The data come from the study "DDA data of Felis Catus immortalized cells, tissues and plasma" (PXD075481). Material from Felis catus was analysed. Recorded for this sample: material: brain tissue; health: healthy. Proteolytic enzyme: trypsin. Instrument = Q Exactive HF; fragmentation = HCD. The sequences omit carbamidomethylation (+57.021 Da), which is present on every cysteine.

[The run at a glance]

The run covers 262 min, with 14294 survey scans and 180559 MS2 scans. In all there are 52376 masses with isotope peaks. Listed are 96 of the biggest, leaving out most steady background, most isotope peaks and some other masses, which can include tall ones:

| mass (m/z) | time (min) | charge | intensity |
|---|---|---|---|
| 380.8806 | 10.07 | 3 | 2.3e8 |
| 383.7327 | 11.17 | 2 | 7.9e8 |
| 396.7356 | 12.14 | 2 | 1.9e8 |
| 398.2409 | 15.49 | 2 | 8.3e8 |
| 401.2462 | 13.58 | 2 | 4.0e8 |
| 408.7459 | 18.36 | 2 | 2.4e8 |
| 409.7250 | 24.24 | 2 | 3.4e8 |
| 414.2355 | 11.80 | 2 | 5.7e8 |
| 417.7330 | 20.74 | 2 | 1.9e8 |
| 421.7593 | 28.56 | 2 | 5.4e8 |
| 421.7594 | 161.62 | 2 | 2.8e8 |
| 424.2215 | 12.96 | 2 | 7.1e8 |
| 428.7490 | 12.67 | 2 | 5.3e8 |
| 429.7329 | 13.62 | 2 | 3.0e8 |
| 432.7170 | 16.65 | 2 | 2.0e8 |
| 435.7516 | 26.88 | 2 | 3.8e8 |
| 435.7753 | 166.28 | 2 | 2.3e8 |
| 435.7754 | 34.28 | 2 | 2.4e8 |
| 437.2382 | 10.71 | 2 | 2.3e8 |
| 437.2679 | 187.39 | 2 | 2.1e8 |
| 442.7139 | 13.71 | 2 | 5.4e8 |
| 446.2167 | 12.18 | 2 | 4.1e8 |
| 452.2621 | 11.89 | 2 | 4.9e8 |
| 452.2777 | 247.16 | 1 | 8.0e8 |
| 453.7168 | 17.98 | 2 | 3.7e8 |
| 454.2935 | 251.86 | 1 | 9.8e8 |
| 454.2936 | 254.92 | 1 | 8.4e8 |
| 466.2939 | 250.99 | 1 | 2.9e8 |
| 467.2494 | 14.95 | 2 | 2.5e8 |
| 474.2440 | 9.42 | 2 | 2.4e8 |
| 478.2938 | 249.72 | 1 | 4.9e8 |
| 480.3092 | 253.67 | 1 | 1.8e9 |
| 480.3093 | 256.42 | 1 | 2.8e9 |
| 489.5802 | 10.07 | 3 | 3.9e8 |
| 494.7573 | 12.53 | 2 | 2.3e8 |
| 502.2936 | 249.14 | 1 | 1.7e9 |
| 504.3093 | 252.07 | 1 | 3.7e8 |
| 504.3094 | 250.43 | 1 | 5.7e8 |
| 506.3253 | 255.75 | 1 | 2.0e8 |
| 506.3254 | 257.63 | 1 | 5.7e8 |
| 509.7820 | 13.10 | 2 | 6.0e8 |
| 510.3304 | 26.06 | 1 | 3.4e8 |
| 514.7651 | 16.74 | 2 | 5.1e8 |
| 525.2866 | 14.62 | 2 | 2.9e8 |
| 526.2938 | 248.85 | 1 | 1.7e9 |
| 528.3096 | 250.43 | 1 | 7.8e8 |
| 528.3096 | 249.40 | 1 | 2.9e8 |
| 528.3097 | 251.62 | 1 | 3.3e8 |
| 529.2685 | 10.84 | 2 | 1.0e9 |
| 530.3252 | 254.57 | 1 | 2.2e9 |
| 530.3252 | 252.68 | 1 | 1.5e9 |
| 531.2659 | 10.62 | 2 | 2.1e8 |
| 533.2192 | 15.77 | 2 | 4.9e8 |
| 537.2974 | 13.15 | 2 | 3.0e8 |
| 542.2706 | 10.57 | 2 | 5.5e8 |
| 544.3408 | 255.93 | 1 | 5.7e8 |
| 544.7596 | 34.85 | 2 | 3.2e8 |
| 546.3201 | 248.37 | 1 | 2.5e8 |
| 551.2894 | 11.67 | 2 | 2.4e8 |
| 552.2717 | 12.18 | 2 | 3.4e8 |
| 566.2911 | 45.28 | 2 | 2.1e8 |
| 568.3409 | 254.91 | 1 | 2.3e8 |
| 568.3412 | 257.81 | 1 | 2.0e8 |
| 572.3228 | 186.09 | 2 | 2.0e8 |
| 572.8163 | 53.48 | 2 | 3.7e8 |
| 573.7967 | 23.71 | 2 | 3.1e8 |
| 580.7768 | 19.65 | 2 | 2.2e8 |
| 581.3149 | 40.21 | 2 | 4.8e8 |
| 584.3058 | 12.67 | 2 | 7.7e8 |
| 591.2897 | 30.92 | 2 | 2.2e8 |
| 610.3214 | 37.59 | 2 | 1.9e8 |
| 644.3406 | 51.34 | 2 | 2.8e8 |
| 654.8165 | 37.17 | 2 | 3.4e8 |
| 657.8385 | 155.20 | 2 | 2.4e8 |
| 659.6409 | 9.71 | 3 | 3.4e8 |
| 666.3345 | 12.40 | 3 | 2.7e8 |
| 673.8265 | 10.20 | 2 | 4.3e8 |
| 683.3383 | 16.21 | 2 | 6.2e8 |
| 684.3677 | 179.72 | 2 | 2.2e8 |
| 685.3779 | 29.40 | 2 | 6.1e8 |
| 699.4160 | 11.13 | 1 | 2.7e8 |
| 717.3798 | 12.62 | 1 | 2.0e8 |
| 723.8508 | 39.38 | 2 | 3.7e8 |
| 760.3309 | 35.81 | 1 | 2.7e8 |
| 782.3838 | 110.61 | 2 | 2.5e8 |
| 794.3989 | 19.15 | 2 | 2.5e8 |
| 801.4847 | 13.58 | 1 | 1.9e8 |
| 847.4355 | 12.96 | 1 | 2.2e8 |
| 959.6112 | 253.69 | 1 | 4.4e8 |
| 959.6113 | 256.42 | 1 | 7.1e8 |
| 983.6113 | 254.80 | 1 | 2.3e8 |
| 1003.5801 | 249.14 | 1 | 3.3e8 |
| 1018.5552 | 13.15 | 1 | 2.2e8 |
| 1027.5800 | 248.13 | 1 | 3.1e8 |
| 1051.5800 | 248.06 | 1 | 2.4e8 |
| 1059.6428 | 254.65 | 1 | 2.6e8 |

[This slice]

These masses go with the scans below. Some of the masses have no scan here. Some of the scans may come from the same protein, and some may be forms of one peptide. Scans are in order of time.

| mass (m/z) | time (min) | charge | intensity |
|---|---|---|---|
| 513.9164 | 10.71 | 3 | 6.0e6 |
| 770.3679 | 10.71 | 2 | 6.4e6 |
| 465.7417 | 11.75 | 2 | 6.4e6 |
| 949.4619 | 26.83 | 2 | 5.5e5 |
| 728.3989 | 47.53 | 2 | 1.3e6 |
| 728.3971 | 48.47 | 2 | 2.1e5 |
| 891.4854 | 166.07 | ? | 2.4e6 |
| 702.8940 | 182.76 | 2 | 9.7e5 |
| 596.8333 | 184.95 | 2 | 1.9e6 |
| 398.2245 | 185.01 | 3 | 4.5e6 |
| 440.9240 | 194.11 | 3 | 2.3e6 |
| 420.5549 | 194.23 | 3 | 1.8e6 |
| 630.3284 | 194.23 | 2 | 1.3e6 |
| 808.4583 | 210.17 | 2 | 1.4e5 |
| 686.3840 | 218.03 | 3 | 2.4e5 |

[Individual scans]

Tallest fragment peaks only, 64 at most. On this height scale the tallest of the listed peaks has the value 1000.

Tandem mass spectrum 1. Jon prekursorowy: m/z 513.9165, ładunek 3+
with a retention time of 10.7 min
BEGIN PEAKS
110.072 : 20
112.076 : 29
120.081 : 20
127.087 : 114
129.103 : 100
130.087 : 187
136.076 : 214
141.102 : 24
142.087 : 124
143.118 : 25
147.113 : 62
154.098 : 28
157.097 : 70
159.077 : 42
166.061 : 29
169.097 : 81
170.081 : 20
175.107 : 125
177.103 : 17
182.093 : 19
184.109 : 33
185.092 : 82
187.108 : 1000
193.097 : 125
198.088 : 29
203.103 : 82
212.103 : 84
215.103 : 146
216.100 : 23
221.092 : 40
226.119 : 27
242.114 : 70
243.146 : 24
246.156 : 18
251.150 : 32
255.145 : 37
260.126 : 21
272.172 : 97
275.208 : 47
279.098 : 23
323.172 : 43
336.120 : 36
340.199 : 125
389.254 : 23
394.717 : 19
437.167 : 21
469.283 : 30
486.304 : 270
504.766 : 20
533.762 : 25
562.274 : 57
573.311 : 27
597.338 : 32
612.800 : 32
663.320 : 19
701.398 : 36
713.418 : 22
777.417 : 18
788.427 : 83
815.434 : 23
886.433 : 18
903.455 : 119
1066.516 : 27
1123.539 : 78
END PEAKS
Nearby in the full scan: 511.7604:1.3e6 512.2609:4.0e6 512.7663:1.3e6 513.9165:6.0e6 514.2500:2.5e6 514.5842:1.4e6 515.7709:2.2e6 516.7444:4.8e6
Annotation: y1 (147.113), y2 (275.208), y3 (389.254), y4 (486.304), y6 (701.398), y7 (788.427), y7^2 (394.717), y8 (903.455), y9 (1066.516), y9^2 (533.762), y10 (1123.539), y10^2 (562.274), y11^2 (612.800), y12^2 (663.320), b2 (215.103), y1-H2O (129.103), y1-NH3 (130.087), y5-NH3 (597.338), y8-NH3 (886.433), a2 (187.108), internal TG (159.077), internal TT-CO (175.107), internal PN-CO (184.109), internal TT-H2O (185.092), internal GY-CO (193.097), internal SQ-H2O (198.088), internal TT (203.103), internal PN (212.103), internal SQ (216.100), internal GY (221.092), internal QP (226.119), internal TTG-H2O (242.114), internal NK (243.146), internal TTG (260.126), internal YD (279.098), internal GYD (336.120), internal PNK (340.199), internal TGYD (437.167), imm Y (136.076)
Possible identities:
  DVTTGYDSSQPNKK (confident)
From: Phosphoglucomutase 2 like 1 (PGM2L1, A0ABI7YCV8)

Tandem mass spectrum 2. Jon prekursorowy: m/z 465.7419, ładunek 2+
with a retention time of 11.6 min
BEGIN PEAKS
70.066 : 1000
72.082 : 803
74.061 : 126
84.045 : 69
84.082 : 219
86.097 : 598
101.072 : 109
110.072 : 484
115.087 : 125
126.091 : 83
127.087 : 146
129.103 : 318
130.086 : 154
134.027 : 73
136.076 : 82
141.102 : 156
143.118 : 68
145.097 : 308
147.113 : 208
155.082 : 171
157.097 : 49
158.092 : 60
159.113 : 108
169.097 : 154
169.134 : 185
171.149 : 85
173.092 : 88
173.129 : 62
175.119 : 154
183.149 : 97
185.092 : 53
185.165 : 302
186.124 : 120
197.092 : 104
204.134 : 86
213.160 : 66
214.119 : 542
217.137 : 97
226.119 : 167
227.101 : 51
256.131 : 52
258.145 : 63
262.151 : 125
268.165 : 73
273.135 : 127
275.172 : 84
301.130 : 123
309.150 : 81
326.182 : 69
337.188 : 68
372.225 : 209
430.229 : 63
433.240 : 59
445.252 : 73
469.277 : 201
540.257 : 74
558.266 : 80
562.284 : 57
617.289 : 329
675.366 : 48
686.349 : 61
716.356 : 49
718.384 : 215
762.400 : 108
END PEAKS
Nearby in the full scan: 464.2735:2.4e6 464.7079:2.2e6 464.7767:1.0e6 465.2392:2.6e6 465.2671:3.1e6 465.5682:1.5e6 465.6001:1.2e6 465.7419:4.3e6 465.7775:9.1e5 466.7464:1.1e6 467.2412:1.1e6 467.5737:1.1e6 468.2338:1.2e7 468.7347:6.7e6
Annotation: y1 (147.113), y2 (204.134), y3 (275.172), y5 (433.240), y6 (562.284), y7 (675.366), y8 (762.400), y9^2 (430.229), b2 (169.097), b3 (256.131), y1-H2O (129.103), y1-NH3 (130.086), y2-H2O (186.124), y3-NH3 (258.145), y6-NH3^2 (273.135), a2 (141.102), imm P (70.066), imm T (74.061), imm E-H2O (84.045), imm K-NH3 (84.082), imm L/I (86.097)
Possible identities:
  APSLEGTAGK (probable)
From: DLG associated protein 4 (DLGAP4, A0ABI8AEY5)

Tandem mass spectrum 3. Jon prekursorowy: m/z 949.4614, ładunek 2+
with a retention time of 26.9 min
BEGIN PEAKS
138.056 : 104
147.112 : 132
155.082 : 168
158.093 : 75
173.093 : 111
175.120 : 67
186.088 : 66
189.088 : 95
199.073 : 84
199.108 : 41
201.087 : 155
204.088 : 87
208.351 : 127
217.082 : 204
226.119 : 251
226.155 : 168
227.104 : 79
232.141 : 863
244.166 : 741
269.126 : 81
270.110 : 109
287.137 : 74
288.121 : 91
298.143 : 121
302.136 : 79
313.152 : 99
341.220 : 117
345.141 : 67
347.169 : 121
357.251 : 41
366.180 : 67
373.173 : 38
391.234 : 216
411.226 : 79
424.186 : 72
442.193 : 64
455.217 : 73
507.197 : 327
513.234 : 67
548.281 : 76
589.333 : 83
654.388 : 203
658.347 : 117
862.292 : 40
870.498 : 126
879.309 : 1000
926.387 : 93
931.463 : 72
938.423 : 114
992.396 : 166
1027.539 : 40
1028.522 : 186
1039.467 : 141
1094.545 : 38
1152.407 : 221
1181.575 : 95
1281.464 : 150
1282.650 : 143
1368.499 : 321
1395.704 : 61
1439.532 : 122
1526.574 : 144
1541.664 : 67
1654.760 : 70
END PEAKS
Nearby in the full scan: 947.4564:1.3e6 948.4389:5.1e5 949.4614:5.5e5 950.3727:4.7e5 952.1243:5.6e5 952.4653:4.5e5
Annotation: y1 (147.112), y2 (244.166), y3 (357.251), y6 (654.388), y10 (1094.545), y11 (1181.575), y12 (1282.650), y13 (1395.704), b2 (217.082), b3 (345.141), b15 (1541.664), b16 (1654.760), y2-H2O (226.155), b2-H2O (199.073), a2 (189.088), internal QGT-H2O (269.126), internal QGT (287.137), internal PEA (298.143), internal PEAI (411.226)
Possible identities:
  SEQGTLTSSESHPEAIPK (confident)
From: DLG associated protein 4 (DLGAP4, A0ABI8AEY5)

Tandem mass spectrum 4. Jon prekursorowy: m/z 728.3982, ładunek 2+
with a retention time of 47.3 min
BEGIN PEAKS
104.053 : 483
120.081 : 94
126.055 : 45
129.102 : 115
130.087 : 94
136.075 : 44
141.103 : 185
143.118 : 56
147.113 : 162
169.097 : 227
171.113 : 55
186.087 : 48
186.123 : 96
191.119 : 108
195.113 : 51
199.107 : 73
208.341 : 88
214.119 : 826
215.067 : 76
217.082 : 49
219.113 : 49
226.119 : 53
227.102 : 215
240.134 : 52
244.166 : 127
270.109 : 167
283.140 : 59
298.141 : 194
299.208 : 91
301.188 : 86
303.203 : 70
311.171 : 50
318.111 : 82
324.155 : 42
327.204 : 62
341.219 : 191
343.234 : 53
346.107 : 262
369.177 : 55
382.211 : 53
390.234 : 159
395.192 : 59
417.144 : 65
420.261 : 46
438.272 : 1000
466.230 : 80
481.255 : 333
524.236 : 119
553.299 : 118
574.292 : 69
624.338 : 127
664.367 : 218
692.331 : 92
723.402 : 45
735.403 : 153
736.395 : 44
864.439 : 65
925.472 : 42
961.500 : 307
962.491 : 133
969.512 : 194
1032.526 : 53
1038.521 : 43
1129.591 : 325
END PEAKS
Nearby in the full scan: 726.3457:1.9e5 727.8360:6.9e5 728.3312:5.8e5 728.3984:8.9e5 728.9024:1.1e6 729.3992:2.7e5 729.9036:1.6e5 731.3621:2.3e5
Annotation: y1 (147.113), y2 (244.166), y3 (341.219), y4 (438.272), y6 (664.367), y7 (735.403), y8 (864.439), y9 (961.500), y9^2 (481.255), y11 (1129.591), b3 (214.119), b4 (327.204), y1-H2O (129.102), y1-NH3 (130.087), y4-H2O (420.261), a3 (186.123), a4 (299.208), internal PA-CO (141.103), internal PA (169.097), internal PP (195.113), internal PE-CO (199.107), internal PE (227.102), internal APE (298.141), internal PEP (324.155), internal APEA (369.177), internal PAPE (395.192), internal PAPEA (466.230), internal PEAPE (524.236)
Possible identities:
  GGVIPAPEAPEPPPK (confident)
From: DLG associated protein 4 (DLGAP4, A0ABI8AEY5)

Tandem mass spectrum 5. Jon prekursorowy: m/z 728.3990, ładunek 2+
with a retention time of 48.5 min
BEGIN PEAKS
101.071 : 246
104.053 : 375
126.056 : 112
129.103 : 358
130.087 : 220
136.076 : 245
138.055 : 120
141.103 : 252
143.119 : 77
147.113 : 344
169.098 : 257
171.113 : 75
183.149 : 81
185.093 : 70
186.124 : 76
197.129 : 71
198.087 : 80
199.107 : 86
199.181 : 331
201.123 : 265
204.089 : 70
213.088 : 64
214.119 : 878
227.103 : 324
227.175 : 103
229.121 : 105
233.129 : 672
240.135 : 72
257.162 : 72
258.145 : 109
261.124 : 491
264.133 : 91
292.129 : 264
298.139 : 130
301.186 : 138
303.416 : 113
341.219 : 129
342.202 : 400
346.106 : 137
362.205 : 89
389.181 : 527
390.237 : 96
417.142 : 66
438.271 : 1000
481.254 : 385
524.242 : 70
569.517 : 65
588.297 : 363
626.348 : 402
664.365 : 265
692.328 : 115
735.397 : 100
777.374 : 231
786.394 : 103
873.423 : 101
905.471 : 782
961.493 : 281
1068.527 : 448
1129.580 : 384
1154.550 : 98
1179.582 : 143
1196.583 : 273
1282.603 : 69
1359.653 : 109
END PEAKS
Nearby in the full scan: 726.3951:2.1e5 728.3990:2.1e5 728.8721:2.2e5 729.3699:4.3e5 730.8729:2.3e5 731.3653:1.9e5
Same precursor as scan 4. Recurring here: scan 4's y1, y3, y4, y6, y7, y9, y9^2 and y11.
Annotation: y1 (147.113), y3 (341.219), y4 (438.271), y6 (664.365), y7 (735.397), y9 (961.493), y9^2 (481.254), y11 (1129.580), b3 (214.119), y1-H2O (129.103), y1-NH3 (130.087), a3 (186.124), internal APE (298.139)
Possible identities:
  GGVIPAPEAPEPPPK (confident)
From: DLG associated protein 4 (DLGAP4, A0ABI8AEY5)

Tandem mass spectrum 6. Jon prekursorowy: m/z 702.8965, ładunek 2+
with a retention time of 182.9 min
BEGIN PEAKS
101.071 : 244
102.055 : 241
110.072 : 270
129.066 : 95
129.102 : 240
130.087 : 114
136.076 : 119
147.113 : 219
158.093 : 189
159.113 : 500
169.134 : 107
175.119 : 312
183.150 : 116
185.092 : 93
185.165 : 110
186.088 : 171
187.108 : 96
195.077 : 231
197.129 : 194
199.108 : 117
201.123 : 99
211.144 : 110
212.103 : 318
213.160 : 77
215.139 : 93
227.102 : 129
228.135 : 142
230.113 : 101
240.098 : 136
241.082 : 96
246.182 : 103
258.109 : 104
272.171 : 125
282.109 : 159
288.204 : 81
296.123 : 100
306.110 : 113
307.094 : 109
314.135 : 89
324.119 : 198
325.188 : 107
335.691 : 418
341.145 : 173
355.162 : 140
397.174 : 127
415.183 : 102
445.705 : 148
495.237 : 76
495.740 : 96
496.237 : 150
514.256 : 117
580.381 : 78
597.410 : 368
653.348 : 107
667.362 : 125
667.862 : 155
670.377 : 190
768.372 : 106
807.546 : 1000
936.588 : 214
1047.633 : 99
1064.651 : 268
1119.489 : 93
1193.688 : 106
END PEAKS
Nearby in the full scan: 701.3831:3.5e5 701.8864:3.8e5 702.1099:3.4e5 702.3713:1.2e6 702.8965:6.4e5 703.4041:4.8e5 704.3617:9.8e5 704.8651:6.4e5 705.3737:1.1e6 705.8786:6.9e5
Annotation: y1 (175.119), y2 (288.204), y5 (597.410), y7 (807.546), y8 (936.588), y9 (1064.651), y10 (1193.688), b2 (212.103), b3 (341.145), y1-NH3 (158.093), y5-NH3 (580.381), y9-NH3 (1047.633), b2-NH3 (195.077), b3-NH3 (324.119), internal PEQ (355.162), imm Q (101.071), imm E (102.055)
Possible identities:
  NPEQEPIPLVLR (confident)
From: Rho GTPase activating protein 1 (ARHGAP1, A0ABI7XR39)

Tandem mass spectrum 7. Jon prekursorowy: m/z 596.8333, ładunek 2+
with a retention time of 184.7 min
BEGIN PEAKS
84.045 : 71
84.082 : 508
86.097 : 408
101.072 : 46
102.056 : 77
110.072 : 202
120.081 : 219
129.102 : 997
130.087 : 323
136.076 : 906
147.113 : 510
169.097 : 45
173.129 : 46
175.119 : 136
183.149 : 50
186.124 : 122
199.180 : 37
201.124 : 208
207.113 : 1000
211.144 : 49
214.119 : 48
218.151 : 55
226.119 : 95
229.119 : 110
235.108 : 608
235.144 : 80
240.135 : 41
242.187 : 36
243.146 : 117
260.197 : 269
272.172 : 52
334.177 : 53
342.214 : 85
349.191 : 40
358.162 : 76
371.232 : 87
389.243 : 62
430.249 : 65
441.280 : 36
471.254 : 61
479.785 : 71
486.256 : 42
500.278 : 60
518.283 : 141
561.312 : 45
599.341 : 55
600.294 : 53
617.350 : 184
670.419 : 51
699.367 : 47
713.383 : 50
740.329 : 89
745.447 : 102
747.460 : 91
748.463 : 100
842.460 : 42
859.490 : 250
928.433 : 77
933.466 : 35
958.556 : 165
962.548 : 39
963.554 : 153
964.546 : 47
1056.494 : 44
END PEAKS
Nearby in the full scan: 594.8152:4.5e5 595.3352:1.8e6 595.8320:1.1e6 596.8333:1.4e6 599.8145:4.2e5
Annotation: y1 (147.113), y2 (260.197), y3 (389.243), y4 (518.283), y5 (617.350), y6 (745.447), y7 (859.490), y7^2 (430.249), y8 (958.556), y8^2 (479.785), y9^2 (561.312), b2 (235.108), b3 (334.177), b8 (933.466), y1-H2O (129.102), y1-NH3 (130.087), y2-H2O (242.187), y3-H2O (371.232), y5-H2O (599.341), y7-NH3 (842.460), a2 (207.113), internal VN-CO (186.124), internal VE-CO (201.124), internal VN (214.119), internal VE (229.119), internal NK (243.146), internal VNK (342.214), internal VEE (358.162), internal VNKV (441.280), internal NKVE (471.254), internal KVEE (486.256), imm E-H2O (84.045), imm K-NH3 (84.082), imm L/I (86.097), imm E (102.056), imm Y (136.076)
Possible identities:
  AYVNKVEELK (confident)
From: Acyl-CoA-binding protein (REEP5, A0ABI7WN12)

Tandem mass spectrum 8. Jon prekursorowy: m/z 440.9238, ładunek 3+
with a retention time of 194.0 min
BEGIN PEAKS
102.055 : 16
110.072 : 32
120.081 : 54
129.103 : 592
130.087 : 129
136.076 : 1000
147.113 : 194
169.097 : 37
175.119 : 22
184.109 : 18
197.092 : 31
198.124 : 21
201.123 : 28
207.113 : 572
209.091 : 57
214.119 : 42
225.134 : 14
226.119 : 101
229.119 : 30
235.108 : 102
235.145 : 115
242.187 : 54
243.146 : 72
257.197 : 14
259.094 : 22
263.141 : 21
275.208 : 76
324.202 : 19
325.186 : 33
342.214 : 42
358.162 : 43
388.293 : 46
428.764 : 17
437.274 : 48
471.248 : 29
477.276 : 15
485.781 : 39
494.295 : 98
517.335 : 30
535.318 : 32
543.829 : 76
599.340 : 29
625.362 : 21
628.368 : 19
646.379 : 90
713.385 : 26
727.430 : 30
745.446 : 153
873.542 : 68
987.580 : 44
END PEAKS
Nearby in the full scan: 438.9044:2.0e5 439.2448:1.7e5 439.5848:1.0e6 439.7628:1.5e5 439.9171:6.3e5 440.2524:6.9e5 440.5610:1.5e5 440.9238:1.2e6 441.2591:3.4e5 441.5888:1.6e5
Compared with scan 7, this peptide measures about 128.10 Da heavier. Recurring here: that scan's b2 and y1. Shifted by that mass: scan 7's y2 to 388.293 (y3 here), y3 to 517.335 (y4 here), y4 to 646.379 (y5 here), y5 to 745.446 (y6 here), y6 to 873.542 (y7 here).
Annotation: y1 (147.113), y2 (275.208), y3 (388.293), y4 (517.335), y5 (646.379), y6 (745.446), y7 (873.542), y7^2 (437.274), y8 (987.580), y8^2 (494.295), y9^2 (543.829), y10^2 (625.362), b2 (235.108), y1-H2O (129.103), y1-NH3 (130.087), y2-H2O (257.197), y5-H2O (628.368), y6-H2O (727.430), y7-NH3^2 (428.764), y8-NH3^2 (485.781), y9-NH3^2 (535.318), a2 (207.113), internal VE-CO (201.123), internal VN (214.119), internal VE (229.119), internal YV-CO (235.145), internal LK (242.187), internal NK (243.146), internal EE (259.094), internal YV (263.141), internal VNK (342.214), internal VEE (358.162), internal VEEL (471.248), imm E (102.055), imm Y (136.076)
Possible identities:
  AYVNKVEELKK (confident)
From: Acyl-CoA-binding protein (REEP5, A0ABI7WN12)

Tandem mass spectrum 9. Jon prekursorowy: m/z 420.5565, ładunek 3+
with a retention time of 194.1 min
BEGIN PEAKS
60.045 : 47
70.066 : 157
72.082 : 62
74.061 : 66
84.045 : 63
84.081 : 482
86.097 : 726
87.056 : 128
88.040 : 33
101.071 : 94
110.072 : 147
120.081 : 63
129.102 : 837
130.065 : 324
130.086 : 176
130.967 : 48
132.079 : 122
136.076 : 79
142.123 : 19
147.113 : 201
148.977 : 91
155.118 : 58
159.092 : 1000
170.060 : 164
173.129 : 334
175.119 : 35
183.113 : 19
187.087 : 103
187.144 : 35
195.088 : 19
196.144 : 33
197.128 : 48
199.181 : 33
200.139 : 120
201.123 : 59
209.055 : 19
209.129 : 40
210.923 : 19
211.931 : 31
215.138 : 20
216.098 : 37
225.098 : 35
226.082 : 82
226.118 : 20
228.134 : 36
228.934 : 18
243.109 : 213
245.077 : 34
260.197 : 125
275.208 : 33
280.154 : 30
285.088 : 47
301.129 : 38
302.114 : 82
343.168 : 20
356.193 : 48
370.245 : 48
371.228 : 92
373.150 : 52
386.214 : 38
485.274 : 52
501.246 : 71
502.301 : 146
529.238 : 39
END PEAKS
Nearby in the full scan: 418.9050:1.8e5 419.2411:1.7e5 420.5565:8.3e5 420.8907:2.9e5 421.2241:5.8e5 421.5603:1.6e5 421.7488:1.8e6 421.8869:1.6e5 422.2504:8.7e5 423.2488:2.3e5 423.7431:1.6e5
Annotation: y1 (147.113), y1^2 (74.061), y2 (260.197), y4 (502.301), b2 (200.139), b3 (386.214), b4 (501.246), y1-H2O (129.102), y1-NH3 (130.086), y3-H2O (370.245), y3-NH3 (371.228), y4-NH3 (485.274), b2-NH3 (183.113), internal NQL (356.193), internal WDA (373.150), imm Q-NH3 (84.045), imm K-NH3 (84.081), imm L/I (86.097), imm N (87.056), imm D (88.040), imm Q (101.071), imm W (159.092)
Possible identities:
  AKWDAWNQLK (confident)
From: Acyl-CoA-binding protein (REEP5, A0ABI7WN12)

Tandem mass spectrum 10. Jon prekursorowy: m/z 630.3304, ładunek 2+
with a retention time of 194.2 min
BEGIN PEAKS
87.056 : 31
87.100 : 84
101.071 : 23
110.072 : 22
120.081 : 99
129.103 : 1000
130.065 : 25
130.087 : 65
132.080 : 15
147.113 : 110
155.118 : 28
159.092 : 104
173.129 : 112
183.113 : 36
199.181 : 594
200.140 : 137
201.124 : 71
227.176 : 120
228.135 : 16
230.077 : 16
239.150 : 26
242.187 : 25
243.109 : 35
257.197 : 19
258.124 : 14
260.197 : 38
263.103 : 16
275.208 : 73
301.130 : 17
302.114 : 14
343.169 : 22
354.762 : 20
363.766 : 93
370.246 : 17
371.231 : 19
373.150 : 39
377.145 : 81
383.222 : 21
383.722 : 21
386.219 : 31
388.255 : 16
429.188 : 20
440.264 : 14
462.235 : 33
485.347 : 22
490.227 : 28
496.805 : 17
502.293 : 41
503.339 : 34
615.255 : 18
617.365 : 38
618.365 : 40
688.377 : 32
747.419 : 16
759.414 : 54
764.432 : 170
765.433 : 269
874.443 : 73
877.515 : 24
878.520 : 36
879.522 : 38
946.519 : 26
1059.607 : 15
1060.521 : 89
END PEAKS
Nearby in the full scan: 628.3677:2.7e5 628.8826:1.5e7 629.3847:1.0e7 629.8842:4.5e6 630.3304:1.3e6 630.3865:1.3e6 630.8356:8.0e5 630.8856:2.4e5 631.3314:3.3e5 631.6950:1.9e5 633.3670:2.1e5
The same neutral mass as scan 9, in a different charge state and at about the same time. Shared peaks include that scan's b2, b3, y1, y2 and y4.
Annotation: y1 (147.113), y2 (260.197), y3 (388.255), y4 (502.293), y5 (688.377), y6 (759.414), y7 (874.443), y8 (1060.521), b2 (200.140), b3 (386.219), y1-H2O (129.103), y1-NH3 (130.087), y2-H2O (242.187), y3-H2O (370.246), y3-NH3 (371.231), b2-NH3 (183.113), imm N (87.056), imm Q (101.071), imm W (159.092)
Possible identities:
  AKWDAWNQLK (confident)
From: Acyl-CoA-binding protein (REEP5, A0ABI7WN12)

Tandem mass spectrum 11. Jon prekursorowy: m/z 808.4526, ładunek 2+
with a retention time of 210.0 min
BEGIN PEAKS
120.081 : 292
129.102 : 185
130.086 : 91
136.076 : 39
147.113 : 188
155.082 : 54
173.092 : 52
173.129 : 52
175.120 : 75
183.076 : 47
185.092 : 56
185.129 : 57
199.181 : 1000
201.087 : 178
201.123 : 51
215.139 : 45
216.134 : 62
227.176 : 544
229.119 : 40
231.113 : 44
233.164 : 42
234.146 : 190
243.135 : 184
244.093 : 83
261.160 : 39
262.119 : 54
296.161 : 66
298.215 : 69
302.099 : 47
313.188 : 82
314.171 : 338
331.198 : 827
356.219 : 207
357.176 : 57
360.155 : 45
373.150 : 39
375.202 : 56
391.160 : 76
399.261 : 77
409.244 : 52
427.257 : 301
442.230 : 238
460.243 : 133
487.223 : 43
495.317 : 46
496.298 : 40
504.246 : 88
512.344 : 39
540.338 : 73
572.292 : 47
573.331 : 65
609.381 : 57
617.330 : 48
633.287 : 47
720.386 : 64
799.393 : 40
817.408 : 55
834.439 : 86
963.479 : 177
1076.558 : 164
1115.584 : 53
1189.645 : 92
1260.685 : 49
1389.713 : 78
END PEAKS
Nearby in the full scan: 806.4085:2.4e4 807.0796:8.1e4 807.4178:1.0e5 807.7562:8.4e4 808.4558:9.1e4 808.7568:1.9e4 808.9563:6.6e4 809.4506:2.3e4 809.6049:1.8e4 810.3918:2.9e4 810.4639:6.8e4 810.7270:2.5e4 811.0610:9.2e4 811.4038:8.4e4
Annotation: y1 (147.113), y2 (234.146), y3 (331.198), y4 (460.243), y5 (573.331), y6 (720.386), y7 (834.439), y8 (963.479), y9 (1076.558), y10 (1189.645), y11 (1260.685), y12 (1389.713), b2 (227.176), b3 (356.219), b4 (427.257), b5 (540.338), y1-H2O (129.102), y1-NH3 (130.086), y2-H2O (216.134), y3-H2O (313.188), y3-NH3 (314.171), y4-H2O (442.230), y7-NH3 (817.408), b4-H2O (409.244), a2 (199.181), a4 (399.261), a5 (512.344), internal EA-CO (173.092), internal EA-H2O (183.076), internal PS (185.092), internal AL (185.129), internal EA (201.087), internal IE-CO (215.139), internal FL-CO (233.164), internal IE (243.135), internal EN (244.093), internal FL (261.160), internal NF (262.119), internal ALI (298.215), internal IEN (357.176), internal ENF-H2O (373.150), internal NFL (375.202), internal ENF (391.160), internal IENF (504.246), imm F (120.081)
Possible identities:
  LIEALIENFLEPSK (confident)
From: Phosphoglucomutase 2 like 1 (PGM2L1, A0ABI7YCV8)

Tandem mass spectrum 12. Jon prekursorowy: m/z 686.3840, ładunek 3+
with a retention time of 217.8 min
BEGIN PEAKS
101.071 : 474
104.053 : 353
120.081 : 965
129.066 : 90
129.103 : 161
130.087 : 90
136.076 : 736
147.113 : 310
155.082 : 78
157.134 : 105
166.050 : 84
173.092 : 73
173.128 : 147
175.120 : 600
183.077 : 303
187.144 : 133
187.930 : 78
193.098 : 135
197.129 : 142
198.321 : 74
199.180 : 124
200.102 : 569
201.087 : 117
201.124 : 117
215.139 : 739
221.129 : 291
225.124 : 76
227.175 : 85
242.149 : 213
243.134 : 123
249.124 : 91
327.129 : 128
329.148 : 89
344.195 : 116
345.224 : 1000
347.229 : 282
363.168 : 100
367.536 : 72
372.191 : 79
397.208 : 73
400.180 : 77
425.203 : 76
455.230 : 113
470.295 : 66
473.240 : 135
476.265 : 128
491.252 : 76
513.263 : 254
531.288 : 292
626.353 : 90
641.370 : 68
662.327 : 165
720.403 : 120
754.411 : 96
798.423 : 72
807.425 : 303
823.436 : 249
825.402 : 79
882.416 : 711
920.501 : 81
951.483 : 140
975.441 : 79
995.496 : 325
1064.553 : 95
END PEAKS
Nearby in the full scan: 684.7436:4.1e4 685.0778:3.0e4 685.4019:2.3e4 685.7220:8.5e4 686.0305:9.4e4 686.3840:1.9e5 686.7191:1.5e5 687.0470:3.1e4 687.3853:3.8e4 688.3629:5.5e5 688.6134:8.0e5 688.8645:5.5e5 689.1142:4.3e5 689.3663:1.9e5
Annotation: y1 (147.113), y3 (347.229), y4 (476.265), y6 (720.403), y7 (807.425), y8 (920.501), b2 (200.102), b3 (329.148), b4 (400.180), b5 (513.263), b6 (626.353), b7 (754.411), y1-H2O (129.103), y1-NH3 (130.087), b2-NH3 (183.077), imm Q (101.071), imm M (104.053)
Possible identities:
  AQEALLQLAQALSLMETVK (confident)
From: Perilipin (PLIN3, A0ABI8AS21)

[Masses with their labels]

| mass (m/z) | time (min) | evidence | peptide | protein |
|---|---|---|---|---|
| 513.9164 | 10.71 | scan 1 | DVTTGYDSSQPNKK | PGM2L1 |
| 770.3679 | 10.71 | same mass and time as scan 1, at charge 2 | DVTTGYDSSQPNKK | PGM2L1 |
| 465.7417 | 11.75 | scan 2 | APSLEGTAGK | DLGAP4 |
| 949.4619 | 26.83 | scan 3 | SEQGTLTSSESHPEAIPK | DLGAP4 |
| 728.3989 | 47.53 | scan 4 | GGVIPAPEAPEPPPK | DLGAP4 |
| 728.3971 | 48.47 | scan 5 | GGVIPAPEAPEPPPK | DLGAP4 |
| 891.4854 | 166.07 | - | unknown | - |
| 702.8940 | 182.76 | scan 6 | NPEQEPIPLVLR | ARHGAP1 |
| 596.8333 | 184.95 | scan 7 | AYVNKVEELK | REEP5 |
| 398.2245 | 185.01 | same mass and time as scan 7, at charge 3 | AYVNKVEELK | REEP5 |
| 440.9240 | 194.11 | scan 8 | AYVNKVEELKK | REEP5 |
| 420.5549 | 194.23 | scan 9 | AKWDAWNQLK | REEP5 |
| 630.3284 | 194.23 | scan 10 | AKWDAWNQLK | REEP5 |
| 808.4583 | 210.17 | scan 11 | LIEALIENFLEPSK | PGM2L1 |
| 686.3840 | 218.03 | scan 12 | AQEALLQLAQALSLMETVK | PLIN3 |

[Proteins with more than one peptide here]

- Scans 1 and 11: 2 peptides of Phosphoglucomutase 2 like 1 (PGM2L1, A0ABI7YCV8). These scans cover residues 565-578 and 636-649 of its 657 residues.
- Scans 2, 3, 4 and 5: 3 peptides of DLG associated protein 4 (DLGAP4, A0ABI8AEY5). These scans cover residues 154-163, 673-687 and 693-710 of its 1038 residues.
- Scans 7, 8, 9 and 10: 3 peptides of Acyl-CoA-binding protein (REEP5, A0ABI7WN12). These scans cover residues 144-153 and 163-173 of its 177 residues.